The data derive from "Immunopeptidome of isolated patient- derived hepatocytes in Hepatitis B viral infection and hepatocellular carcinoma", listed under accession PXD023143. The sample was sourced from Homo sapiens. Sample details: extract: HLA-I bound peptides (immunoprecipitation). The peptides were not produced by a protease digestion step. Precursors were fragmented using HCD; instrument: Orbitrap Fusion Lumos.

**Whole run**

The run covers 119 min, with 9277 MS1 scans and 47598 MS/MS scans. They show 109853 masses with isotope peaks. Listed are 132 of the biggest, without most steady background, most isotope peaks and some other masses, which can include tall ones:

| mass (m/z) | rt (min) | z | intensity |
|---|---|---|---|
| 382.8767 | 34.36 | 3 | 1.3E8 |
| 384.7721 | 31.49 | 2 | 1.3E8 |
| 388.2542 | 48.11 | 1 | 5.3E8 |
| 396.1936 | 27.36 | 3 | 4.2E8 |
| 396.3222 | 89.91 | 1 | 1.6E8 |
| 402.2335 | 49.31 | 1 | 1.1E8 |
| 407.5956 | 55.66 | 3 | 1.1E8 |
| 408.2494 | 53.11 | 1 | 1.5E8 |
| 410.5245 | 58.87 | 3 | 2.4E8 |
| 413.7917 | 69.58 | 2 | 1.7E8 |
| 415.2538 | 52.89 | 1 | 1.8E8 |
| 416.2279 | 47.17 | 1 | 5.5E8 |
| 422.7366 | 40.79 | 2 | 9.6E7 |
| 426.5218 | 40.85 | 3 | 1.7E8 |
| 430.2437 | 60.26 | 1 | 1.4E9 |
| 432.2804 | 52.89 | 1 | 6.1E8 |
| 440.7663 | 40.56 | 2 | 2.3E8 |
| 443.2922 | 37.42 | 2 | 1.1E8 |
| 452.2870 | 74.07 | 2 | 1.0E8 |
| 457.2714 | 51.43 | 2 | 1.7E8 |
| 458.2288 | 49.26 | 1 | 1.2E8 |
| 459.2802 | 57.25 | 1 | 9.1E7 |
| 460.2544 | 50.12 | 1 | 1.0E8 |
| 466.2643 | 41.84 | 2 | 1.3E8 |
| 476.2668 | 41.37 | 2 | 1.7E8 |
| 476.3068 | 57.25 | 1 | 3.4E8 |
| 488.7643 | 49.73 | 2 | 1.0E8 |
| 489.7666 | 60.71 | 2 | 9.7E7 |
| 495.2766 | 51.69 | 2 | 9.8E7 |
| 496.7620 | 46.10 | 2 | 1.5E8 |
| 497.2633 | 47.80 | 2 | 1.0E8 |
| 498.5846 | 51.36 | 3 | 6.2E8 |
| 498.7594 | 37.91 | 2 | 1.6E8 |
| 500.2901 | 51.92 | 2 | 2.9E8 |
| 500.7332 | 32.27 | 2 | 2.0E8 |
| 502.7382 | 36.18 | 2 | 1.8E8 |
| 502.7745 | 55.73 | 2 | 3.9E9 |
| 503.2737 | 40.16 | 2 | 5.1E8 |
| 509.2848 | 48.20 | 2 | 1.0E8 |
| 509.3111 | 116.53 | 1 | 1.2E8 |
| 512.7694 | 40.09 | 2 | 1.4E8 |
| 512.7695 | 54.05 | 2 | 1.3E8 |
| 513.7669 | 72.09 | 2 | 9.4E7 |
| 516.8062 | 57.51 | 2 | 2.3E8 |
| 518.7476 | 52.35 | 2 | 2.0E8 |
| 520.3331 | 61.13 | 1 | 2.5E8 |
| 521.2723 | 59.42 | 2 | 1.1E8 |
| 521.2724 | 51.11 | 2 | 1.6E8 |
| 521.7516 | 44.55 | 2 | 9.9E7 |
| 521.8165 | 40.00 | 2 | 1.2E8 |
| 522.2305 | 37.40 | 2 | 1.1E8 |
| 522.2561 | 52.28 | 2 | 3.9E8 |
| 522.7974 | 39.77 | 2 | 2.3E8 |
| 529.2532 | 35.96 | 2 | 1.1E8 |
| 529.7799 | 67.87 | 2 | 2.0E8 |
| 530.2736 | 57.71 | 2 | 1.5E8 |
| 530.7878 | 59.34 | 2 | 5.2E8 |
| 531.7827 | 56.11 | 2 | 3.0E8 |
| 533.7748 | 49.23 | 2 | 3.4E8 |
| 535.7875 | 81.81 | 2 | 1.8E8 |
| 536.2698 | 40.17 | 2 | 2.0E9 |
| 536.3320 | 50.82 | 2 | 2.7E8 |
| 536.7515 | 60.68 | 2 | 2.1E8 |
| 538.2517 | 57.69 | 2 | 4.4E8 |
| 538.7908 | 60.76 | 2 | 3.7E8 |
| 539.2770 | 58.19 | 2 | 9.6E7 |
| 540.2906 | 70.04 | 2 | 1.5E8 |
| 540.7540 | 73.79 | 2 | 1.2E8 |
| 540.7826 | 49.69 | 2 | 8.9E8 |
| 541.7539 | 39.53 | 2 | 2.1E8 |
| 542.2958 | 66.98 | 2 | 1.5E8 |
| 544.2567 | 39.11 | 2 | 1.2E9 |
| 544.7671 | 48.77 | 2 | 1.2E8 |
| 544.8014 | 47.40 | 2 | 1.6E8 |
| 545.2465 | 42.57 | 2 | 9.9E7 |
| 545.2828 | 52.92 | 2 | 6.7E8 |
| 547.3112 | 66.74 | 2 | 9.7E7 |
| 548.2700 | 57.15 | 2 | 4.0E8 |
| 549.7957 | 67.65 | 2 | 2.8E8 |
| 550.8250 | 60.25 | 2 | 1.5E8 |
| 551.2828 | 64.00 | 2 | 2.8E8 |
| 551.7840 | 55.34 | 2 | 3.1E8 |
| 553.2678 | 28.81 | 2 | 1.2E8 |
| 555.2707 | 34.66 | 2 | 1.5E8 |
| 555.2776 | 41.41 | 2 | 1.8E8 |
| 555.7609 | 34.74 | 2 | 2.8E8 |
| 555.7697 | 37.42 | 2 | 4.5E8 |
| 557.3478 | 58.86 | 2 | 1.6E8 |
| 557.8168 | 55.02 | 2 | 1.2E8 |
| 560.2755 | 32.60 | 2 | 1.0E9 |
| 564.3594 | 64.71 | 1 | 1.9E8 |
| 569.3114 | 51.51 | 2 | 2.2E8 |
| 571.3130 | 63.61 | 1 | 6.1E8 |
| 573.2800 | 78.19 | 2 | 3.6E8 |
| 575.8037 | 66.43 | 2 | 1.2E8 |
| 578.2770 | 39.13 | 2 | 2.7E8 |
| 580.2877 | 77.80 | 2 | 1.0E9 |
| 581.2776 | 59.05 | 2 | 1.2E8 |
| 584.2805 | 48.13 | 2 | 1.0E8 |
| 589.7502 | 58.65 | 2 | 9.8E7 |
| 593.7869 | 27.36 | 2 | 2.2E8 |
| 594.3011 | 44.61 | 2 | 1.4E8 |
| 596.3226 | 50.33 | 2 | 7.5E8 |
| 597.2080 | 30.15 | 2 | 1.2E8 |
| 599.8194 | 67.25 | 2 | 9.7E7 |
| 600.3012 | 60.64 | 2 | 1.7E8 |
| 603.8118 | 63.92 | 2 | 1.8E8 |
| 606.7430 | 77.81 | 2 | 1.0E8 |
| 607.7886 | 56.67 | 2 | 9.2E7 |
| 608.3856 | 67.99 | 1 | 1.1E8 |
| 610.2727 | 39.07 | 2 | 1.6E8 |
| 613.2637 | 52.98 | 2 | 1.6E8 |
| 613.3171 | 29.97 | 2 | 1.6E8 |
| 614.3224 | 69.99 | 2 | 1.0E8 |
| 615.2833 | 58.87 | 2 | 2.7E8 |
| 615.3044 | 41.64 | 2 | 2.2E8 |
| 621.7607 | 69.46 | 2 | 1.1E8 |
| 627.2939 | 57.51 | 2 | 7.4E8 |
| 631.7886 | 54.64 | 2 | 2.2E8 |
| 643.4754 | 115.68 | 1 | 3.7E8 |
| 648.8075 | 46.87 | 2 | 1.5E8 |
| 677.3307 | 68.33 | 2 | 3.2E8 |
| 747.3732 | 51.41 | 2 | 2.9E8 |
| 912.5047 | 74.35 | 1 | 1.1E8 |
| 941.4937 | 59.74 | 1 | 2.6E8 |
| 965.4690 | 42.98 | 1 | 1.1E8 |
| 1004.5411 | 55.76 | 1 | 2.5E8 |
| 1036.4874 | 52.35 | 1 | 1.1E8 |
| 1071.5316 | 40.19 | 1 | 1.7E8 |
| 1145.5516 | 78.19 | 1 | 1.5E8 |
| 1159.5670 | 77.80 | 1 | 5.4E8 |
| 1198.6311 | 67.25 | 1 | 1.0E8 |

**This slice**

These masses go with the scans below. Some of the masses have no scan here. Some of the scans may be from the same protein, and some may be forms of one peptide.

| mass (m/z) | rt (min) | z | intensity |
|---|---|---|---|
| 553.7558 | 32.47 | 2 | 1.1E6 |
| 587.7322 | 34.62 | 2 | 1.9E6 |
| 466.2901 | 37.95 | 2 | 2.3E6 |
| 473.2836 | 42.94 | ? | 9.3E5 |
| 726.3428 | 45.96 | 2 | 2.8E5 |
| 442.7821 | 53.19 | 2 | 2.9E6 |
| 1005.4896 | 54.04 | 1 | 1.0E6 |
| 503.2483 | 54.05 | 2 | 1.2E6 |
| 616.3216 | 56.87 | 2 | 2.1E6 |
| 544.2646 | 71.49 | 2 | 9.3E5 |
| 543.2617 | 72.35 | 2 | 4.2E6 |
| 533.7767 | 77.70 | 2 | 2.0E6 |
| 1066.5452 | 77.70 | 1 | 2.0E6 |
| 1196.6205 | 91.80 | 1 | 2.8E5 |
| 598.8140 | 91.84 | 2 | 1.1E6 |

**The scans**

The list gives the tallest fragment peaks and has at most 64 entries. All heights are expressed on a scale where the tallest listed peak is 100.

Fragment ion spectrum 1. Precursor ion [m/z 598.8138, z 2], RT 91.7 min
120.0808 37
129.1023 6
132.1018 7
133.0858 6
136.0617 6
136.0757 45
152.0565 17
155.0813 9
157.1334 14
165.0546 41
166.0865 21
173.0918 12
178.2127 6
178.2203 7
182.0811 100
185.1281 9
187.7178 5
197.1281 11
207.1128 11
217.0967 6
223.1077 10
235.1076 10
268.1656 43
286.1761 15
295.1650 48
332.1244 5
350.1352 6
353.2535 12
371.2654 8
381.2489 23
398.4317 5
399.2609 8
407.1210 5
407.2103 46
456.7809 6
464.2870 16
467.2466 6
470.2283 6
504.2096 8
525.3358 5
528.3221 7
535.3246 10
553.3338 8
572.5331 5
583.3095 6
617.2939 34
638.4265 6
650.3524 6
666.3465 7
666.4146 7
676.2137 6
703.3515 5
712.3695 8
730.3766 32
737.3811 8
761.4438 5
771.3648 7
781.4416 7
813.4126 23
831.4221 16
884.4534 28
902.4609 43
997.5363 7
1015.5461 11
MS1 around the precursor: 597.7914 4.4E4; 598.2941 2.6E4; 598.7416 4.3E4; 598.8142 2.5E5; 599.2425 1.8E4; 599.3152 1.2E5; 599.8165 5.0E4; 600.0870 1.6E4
Rank 1: FSDPGLLTALY
Certainty: 99%
Protein: Tumor necrosis factor alpha-induced protein 8-like protein 2 (TNFAIP8L2, Q6P589)
Annotated peaks: {"120.0808": "Imm-F", "136.0757": "Imm-Y", "155.0813": "int. PG", "157.1334": "int. AL-CO", "173.0918": "int. TA", "182.0811": "y1+", "185.1281": "int. AL", "207.1128": "a2+", "217.0967": "b2-H2O+", "235.1076": "b2+", "268.1656": "int. PGL", "286.1761": "int. LTA", "295.1650": "y2+", "332.1244": "b3-H2O+", "350.1352": "b3+", "381.2489": "int. PGLL", "399.2609": "int. LLTA", "467.2466": "y4+", "504.2096": "b5+", "553.3338": "int. PGLLTA", "617.2939": "b6+", "712.3695": "b7-H2O+", "730.3766": "b7+", "813.4126": "b8-H2O+", "831.4221": "b8+", "884.4534": "b9-H2O+", "902.4609": "b9+", "997.5363": "b10-H2O+", "1015.5461": "b10+"}

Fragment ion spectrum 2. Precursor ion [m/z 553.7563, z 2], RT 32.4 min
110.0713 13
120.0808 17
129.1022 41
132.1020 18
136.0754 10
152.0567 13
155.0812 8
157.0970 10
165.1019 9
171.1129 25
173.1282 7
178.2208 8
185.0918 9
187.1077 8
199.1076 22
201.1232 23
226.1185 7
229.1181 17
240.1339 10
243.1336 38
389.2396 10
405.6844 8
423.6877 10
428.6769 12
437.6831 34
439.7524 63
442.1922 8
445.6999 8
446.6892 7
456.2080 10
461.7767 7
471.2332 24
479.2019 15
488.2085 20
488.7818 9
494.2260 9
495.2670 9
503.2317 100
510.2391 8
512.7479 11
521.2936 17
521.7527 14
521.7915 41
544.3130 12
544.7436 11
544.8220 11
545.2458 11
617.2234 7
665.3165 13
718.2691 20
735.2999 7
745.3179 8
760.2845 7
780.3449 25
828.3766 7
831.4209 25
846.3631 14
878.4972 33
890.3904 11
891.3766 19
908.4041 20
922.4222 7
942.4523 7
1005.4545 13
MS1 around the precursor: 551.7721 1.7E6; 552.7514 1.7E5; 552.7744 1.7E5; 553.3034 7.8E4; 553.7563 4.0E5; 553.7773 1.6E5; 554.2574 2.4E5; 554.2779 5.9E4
Rank 1: TPQDM[Oxidation]EKEL
Certainty: 99%
Protein: Liprin-beta-2 (PPFIBP2, Q8ND30)
Annotated peaks: {"132.1020": "y1+", "171.1129": "a2+", "199.1076": "b2+", "226.1185": "int. PQ", "243.1336": "y2-H2O+", "389.2396": "y3+", "423.6877": "b7++", "442.1922": "b4+", "445.6999": "y7-H2O++", "471.2332": "y8-CH4SO++", "479.2019": "b8-H2O++", "488.2085": "b8++", "494.2260": "y8-H2O++", "503.2317": "y8++", "521.7527": "prec-CH4SO++", "545.2458": "prec-NH3++", "617.2234": "int. PQDM[Oxidation]E", "665.3165": "y5+", "718.2691": "b6+", "745.3179": "int. PQDM[Oxidation]EK", "780.3449": "y6+", "846.3631": "b7+", "890.3904": "y7-H2O+", "891.3766": "y7-NH3+", "908.4041": "y7+", "1005.4545": "y8+"}

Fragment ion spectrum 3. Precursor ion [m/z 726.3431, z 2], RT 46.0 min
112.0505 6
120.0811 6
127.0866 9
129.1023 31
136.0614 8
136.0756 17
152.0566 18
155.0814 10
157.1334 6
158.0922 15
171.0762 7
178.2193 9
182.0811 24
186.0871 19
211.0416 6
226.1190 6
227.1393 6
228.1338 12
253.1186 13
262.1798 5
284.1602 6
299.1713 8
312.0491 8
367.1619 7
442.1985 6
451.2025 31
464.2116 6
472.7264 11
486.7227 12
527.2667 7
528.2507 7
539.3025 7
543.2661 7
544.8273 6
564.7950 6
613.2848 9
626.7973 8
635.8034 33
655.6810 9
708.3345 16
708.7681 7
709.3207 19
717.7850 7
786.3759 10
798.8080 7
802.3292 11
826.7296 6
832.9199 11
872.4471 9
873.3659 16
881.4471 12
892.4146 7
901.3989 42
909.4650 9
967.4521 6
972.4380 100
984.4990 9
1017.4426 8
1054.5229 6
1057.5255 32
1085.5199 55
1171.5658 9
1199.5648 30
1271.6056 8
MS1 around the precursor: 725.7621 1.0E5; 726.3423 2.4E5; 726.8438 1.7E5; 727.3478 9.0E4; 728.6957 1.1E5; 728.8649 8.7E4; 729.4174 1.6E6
Rank 1: VSEREANDALNAY
Certainty: 99%
Protein: Integrator complex subunit 3 (INTS3, Q68E01)
Annotated peaks: {"136.0756": "Imm-Y", "158.0922": "int. AN-CO", "182.0811": "y1+", "186.0871": "int. AN", "228.1338": "int. LN", "253.1186": "y2+", "299.1713": "int. ALN", "367.1619": "y3+", "442.1985": "b8-H2O++", "451.2025": "b8++", "486.7227": "b9++", "543.2661": "b10++", "626.7973": "b12-H2O++", "635.8034": "b12++", "786.3759": "b7+", "901.3989": "b8+", "972.4380": "b9+", "1057.5255": "a10+", "1085.5199": "b10+", "1171.5658": "a11+", "1199.5648": "b11+"}

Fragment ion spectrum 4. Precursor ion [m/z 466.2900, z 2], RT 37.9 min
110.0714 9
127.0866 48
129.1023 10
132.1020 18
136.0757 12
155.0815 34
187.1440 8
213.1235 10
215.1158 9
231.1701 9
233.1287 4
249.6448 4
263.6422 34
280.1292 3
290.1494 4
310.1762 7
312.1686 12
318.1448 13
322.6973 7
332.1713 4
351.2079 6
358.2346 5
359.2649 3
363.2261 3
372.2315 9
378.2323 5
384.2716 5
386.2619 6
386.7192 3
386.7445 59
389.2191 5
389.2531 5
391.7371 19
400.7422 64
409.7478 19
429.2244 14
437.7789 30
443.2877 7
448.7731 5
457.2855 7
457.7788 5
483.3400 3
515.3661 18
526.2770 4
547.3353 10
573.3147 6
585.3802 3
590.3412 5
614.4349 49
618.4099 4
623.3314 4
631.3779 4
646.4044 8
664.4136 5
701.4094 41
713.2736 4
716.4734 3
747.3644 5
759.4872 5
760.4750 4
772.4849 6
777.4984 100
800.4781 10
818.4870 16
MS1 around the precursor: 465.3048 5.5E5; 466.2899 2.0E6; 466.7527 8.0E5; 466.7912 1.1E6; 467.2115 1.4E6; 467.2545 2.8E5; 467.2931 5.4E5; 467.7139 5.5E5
Rank 1: GPYVRKVL
Certainty: 99%
Protein: Phosphoglucomutase-like protein 5 (PGM5, Q15124)
Annotated peaks: {"127.0866": "a2+", "132.1020": "y1+", "136.0757": "Imm-Y", "155.0815": "b2+", "231.1701": "y2+", "290.1494": "a3+", "318.1448": "b3+", "351.2079": "b6++", "359.2649": "y3+", "384.2716": "int. VRK", "389.2531": "y6++", "391.7371": "b7-H2O++", "400.7422": "b7++", "437.7789": "y7++", "457.2855": "prec-H2O++", "457.7788": "prec-NH3++", "483.3400": "int. VRKV", "515.3661": "y4+", "547.3353": "int. YVRK", "573.3147": "b5+", "614.4349": "y5+", "701.4094": "b6+", "760.4750": "y6-NH3+", "772.4849": "a7+", "777.4984": "y6+", "800.4781": "b7+"}

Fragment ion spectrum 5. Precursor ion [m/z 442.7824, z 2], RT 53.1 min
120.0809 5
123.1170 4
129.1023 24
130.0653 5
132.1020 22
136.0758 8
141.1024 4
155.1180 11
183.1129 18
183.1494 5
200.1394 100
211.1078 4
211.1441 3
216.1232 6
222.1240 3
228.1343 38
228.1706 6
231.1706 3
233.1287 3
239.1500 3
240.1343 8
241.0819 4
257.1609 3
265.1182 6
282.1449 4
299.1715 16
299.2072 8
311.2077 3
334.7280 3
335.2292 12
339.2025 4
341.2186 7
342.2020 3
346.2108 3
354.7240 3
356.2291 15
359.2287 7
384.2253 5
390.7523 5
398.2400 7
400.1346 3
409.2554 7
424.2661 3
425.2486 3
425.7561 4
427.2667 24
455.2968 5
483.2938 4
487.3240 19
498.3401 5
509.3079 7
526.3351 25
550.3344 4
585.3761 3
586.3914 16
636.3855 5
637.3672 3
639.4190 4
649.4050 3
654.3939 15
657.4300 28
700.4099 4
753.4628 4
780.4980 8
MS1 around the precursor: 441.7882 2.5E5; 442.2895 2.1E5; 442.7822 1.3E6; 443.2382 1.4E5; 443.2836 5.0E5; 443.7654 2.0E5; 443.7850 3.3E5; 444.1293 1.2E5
Rank 1: NLAVKQVL
Certainty: 99%
Protein: Metalloreductase STEAP3 (STEAP3, Q658P3)
Annotated peaks: {"132.1020": "y1+", "200.1394": "a2+", "211.1078": "b2-NH3+", "228.1343": "b2+", "228.1706": "int. VK", "231.1706": "y2+", "257.1609": "int. KQ", "282.1449": "b3-NH3+", "299.1715": "b3+", "299.2072": "int. AVK", "341.2186": "y3-H2O+", "342.2020": "y3-NH3+", "356.2291": "int. VKQ", "359.2287": "y3+", "398.2400": "b4+", "427.2667": "int. AVKQ", "455.2968": "int. VKQV", "487.3240": "y4+", "498.3401": "a5+", "509.3079": "b5-NH3+", "526.3351": "b5+", "586.3914": "y5+", "636.3855": "b6-H2O+", "637.3672": "b6-NH3+", "654.3939": "b6+", "657.4300": "y6+", "753.4628": "b7+"}

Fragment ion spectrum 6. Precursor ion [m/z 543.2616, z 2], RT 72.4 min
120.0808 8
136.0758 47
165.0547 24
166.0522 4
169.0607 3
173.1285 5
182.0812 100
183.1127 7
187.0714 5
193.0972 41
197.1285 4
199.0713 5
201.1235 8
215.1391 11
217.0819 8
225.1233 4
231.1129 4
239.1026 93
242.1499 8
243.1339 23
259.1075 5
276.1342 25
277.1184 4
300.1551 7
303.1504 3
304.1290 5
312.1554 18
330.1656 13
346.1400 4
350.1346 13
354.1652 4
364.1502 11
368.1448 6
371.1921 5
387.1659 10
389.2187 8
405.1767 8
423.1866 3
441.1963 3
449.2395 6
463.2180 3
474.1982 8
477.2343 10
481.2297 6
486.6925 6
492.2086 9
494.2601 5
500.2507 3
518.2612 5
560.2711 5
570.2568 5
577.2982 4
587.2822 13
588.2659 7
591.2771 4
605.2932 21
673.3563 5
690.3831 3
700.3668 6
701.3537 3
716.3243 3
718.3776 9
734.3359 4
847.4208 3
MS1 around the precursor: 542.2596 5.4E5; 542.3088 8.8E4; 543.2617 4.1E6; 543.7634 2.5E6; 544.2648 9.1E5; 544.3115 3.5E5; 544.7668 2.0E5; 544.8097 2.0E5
Rank 1: LSEFQLEGY
Certainty: 99%
Protein: Caskin-2 (CASKIN2, Q8WXE0)
Annotated peaks: {"120.0808": "Imm-F", "136.0758": "Imm-Y", "169.0607": "int. EG-H2O", "173.1285": "a2+", "182.0812": "y1+", "183.1127": "b2-H2O+", "187.0714": "int. EG", "199.0713": "int. SE-H2O", "201.1235": "b2+", "215.1391": "int. LE-CO", "217.0819": "int. SE", "225.1233": "int. LE-H2O", "239.1026": "y2+", "242.1499": "int. QL", "243.1339": "int. LE", "259.1075": "int. EF-H2O", "276.1342": "int. FQ", "277.1184": "int. EF", "300.1551": "int. LEG", "312.1554": "b3-H2O+", "330.1656": "b3+", "346.1400": "int. SEF-H2O", "350.1346": "y3-H2O+", "364.1502": "int. SEF", "368.1448": "y3+", "371.1921": "int. QLE", "387.1659": "int. EFQ-H2O", "389.2187": "int. FQL", "405.1767": "int. EFQ", "449.2395": "a4+", "463.2180": "y4-H2O+", "477.2343": "b4+", "481.2297": "y4+", "492.2086": "int. SEFQ", "518.2612": "int. EFQL", "577.2982": "a5+", "587.2822": "b5-H2O+", "588.2659": "b5-NH3+", "591.2771": "y5-H2O+", "605.2932": "b5+", "690.3831": "a6+", "700.3668": "b6-H2O+", "701.3537": "b6-NH3+", "718.3776": "b6+", "847.4208": "b7+"}

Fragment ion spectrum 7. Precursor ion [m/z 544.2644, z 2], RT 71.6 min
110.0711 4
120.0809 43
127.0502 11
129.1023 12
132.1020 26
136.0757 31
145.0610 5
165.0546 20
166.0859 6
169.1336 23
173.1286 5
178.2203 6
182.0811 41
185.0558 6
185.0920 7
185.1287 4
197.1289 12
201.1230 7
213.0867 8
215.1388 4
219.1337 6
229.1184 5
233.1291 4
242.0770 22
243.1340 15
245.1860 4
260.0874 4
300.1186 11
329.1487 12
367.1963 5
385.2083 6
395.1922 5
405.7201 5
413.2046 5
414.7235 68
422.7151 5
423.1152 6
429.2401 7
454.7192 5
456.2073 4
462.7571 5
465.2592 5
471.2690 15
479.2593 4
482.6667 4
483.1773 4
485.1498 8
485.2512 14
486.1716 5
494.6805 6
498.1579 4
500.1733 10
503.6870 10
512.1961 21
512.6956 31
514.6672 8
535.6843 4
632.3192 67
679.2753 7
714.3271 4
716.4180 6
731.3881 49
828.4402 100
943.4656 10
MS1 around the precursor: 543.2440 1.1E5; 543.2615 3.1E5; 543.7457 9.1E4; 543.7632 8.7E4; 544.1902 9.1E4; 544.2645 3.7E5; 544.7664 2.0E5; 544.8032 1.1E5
Rank 1: GSDPVFRFY
Certainty: 99%
Protein: Tetratricopeptide repeat protein 21B (TTC21B, Q7Z4L5)
Annotated peaks: {"120.0809": "Imm-F", "127.0502": "b2-H2O+", "136.0757": "Imm-Y", "145.0610": "b2+", "169.1336": "int. PV-CO", "182.0811": "y1+", "185.0920": "int. DP-CO", "197.1289": "int. PV", "213.0867": "int. DP", "242.0770": "b3-H2O+", "260.0874": "b3+", "300.1186": "int. SDP", "329.1487": "y2+", "414.7235": "y6++", "456.2073": "b5+", "485.2512": "y3+", "632.3192": "y4+", "731.3881": "y5+", "828.4402": "y6+", "943.4656": "y7+"}

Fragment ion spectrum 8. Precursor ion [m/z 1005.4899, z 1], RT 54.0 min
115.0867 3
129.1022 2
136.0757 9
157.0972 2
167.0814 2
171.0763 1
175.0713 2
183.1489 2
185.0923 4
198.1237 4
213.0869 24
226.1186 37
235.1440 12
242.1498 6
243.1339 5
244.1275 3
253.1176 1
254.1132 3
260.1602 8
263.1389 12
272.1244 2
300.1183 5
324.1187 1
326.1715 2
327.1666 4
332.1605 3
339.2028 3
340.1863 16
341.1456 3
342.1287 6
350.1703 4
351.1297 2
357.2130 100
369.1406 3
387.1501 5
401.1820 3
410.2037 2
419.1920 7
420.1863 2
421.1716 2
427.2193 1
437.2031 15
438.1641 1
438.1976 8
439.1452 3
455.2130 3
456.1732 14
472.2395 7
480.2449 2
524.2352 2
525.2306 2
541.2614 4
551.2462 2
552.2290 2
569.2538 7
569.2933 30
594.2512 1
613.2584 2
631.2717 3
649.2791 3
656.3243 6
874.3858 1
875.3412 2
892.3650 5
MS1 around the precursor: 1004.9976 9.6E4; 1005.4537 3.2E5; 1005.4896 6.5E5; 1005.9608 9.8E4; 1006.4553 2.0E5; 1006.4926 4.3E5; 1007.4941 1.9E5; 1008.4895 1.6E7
Rank 1: YVSSPDPQL
Certainty: 99%
Protein: Probable ribonuclease ZC3H12C (ZC3H12C, Q9C0D7)
Annotated peaks: {"136.0757": "Imm-Y", "157.0972": "int. SP-CO", "167.0814": "int. SP-H2O", "175.0713": "int. SS", "185.0923": "int. SP", "198.1237": "int. PQ-CO", "213.0869": "int. PD", "226.1186": "int. PQ", "235.1440": "a2+", "242.1498": "y2-H2O+", "254.1132": "int. SSP-H2O", "260.1602": "y2+", "263.1389": "b2+", "272.1244": "int. SSP", "300.1183": "int. SPD", "339.2028": "y3-H2O+", "341.1456": "int. DPQ", "350.1703": "b3+", "357.2130": "y3+", "387.1501": "int. SSPD", "419.1920": "b4-H2O+", "437.2031": "b4+", "438.1976": "int. PDPQ", "455.2130": "y4-NH3+", "472.2395": "y4+", "569.2933": "y5+", "631.2717": "b6-H2O+", "649.2791": "b6+", "656.3243": "y6+", "874.3858": "b8+"}
Probably co-isolated: IPDENPSSF/1 at m/z 1005.45, with y2+ 253.1176, b3+ 326.1715, y5+ 551.2462, b5+ 569.2538, y8+ 892.3650

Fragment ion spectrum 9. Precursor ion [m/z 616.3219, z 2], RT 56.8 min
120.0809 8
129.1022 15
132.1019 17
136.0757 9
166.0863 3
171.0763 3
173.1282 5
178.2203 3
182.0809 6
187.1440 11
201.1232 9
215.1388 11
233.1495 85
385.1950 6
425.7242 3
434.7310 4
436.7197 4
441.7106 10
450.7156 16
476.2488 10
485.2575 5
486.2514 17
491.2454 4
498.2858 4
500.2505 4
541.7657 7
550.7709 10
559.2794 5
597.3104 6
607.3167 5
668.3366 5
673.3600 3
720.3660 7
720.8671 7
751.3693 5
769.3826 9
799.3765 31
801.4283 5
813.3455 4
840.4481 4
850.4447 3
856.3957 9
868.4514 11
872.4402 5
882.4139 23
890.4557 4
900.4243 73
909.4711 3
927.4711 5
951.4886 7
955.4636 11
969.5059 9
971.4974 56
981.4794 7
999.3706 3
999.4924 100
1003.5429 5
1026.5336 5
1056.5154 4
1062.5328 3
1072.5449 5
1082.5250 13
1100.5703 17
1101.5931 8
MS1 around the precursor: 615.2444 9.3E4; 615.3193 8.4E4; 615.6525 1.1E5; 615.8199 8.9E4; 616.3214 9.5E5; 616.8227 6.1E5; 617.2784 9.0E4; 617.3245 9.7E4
Rank 1: MPIREGDTVTL
Certainty: 99%
Protein: B-cell receptor CD22 (CD22, P20273)
Annotated peaks: {"132.1019": "y1+", "173.1282": "int. TV-CO", "201.1232": "int. TV", "215.1388": "y2-H2O+", "233.1495": "y2+", "441.7106": "b8-H2O++", "450.7156": "b8++", "491.2454": "b9-H2O++", "498.2858": "b4+", "500.2505": "b9++", "541.7657": "b10-H2O++", "550.7709": "b10++", "607.3167": "prec-H2O++", "668.3366": "int. PIREGD", "799.3765": "b7+", "872.4402": "y8-H2O+", "882.4139": "b8-H2O+", "890.4557": "y8+", "900.4243": "b8+", "971.4974": "a9+", "981.4794": "b9-H2O+", "999.4924": "b9+", "1003.5429": "y9+", "1082.5250": "b10-H2O+"}

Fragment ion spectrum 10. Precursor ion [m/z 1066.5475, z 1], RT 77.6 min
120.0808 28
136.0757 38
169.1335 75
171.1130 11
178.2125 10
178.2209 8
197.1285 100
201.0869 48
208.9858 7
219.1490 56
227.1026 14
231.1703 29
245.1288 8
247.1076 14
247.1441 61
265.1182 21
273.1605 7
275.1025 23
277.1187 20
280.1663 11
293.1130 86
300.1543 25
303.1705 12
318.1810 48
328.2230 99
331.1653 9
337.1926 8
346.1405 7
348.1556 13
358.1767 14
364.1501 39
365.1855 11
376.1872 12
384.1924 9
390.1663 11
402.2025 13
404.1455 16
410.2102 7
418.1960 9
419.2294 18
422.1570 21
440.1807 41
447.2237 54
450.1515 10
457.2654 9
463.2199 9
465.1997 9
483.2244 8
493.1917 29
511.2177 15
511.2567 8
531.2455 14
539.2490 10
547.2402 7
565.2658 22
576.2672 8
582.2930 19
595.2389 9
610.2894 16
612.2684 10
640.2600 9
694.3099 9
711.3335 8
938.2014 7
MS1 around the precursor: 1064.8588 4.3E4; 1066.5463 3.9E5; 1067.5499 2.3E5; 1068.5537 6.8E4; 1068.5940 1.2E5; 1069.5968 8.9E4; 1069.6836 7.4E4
Rank 1: FVAEYEPVL
Certainty: 99%
Protein: Prosaposin (PSAP, P07602)
Annotated peaks: {"120.0808": "Imm-F", "136.0757": "Imm-Y", "219.1490": "a2+", "231.1703": "y2+", "247.1441": "b2+", "300.1543": "int. VAE", "318.1810": "b3+", "328.2230": "y3+", "346.1405": "int. AEY-H2O", "364.1501": "int. AEY", "390.1663": "int. YEP", "404.1455": "int. EYE-H2O", "419.2294": "a4+", "422.1570": "int. EYE", "447.2237": "b4+", "457.2654": "y4+", "463.2199": "int. VAEY", "493.1917": "int. AEYE", "582.2930": "a5+", "610.2894": "b5+"}

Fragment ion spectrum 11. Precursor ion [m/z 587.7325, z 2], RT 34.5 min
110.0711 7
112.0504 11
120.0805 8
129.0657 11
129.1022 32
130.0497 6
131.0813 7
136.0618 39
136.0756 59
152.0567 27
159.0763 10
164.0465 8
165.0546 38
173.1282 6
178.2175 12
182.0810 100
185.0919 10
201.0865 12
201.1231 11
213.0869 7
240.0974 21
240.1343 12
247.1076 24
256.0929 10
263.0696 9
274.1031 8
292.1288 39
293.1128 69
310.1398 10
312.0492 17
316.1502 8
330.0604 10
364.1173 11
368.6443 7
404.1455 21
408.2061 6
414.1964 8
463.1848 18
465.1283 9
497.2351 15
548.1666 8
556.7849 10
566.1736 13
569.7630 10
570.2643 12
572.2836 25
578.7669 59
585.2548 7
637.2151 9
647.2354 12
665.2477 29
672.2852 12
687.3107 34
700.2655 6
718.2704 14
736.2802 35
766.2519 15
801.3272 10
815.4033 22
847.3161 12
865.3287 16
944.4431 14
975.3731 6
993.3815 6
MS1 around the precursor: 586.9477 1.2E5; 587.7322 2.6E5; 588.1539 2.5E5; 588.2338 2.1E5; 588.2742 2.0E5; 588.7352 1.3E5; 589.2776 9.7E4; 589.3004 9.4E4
Rank 1: VTDM[Oxidation]SDAEQY
Certainty: 99%
Protein: Histone acetyltransferase type B catalytic subunit (HAT1, O14929)
Annotated peaks: {"136.0756": "Imm-Y", "173.1282": "a2+", "182.0810": "y1+", "201.1231": "b2+", "256.0929": "int. SDA-H2O", "274.1031": "int. SDA", "292.1288": "y2-H2O+", "293.1128": "y2-NH3+", "310.1398": "y2+", "316.1502": "b3+", "364.1173": "int. TDM[Oxidation]", "463.1848": "b4+", "465.1283": "int. DM[Oxidation]SD", "647.2354": "b6-H2O+", "665.2477": "b6+", "672.2852": "b7-CH4SO+", "718.2704": "b7-H2O+", "736.2802": "b7+", "801.3272": "b8-CH4SO+", "847.3161": "b8-H2O+", "865.3287": "b8+", "975.3731": "b9-H2O+", "993.3815": "b9+"}
Probably co-isolated: ETEKDFSRY/2 at m/z 587.77, with y4+ 572.2836, y5+ 687.3107, y6+ 815.4033, y7+ 944.4431

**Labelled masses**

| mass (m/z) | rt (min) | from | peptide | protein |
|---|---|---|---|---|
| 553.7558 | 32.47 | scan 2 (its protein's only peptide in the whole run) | TPQDM[Oxidation]EKEL | PPFIBP2 (rests on one peptide) |
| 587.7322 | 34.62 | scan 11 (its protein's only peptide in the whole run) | VTDM[Oxidation]SDAEQY | HAT1 (rests on one peptide) |
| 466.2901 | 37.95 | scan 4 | GPYVRKVL | PGM5 |
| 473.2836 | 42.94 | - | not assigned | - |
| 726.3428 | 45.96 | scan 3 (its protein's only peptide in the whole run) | VSEREANDALNAY | INTS3 (rests on one peptide) |
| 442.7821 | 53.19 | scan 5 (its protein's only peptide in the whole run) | NLAVKQVL | STEAP3 (rests on one peptide) |
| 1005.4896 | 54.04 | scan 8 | YVSSPDPQL | ZC3H12C |
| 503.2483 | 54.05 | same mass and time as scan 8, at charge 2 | YVSSPDPQL | ZC3H12C |
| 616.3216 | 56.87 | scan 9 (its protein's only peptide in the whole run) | MPIREGDTVTL | CD22 (rests on one peptide) |
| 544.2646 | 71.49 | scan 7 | GSDPVFRFY | TTC21B |
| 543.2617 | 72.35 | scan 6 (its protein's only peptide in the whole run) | LSEFQLEGY | CASKIN2 (rests on one peptide) |
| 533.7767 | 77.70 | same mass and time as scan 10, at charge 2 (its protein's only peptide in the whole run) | FVAEYEPVL | PSAP (rests on one peptide) |
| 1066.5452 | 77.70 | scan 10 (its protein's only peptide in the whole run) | FVAEYEPVL | PSAP (rests on one peptide) |
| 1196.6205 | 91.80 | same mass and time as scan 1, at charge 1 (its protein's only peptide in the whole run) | FSDPGLLTALY | TNFAIP8L2 (rests on one peptide) |
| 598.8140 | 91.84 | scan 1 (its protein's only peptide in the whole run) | FSDPGLLTALY | TNFAIP8L2 (rests on one peptide) |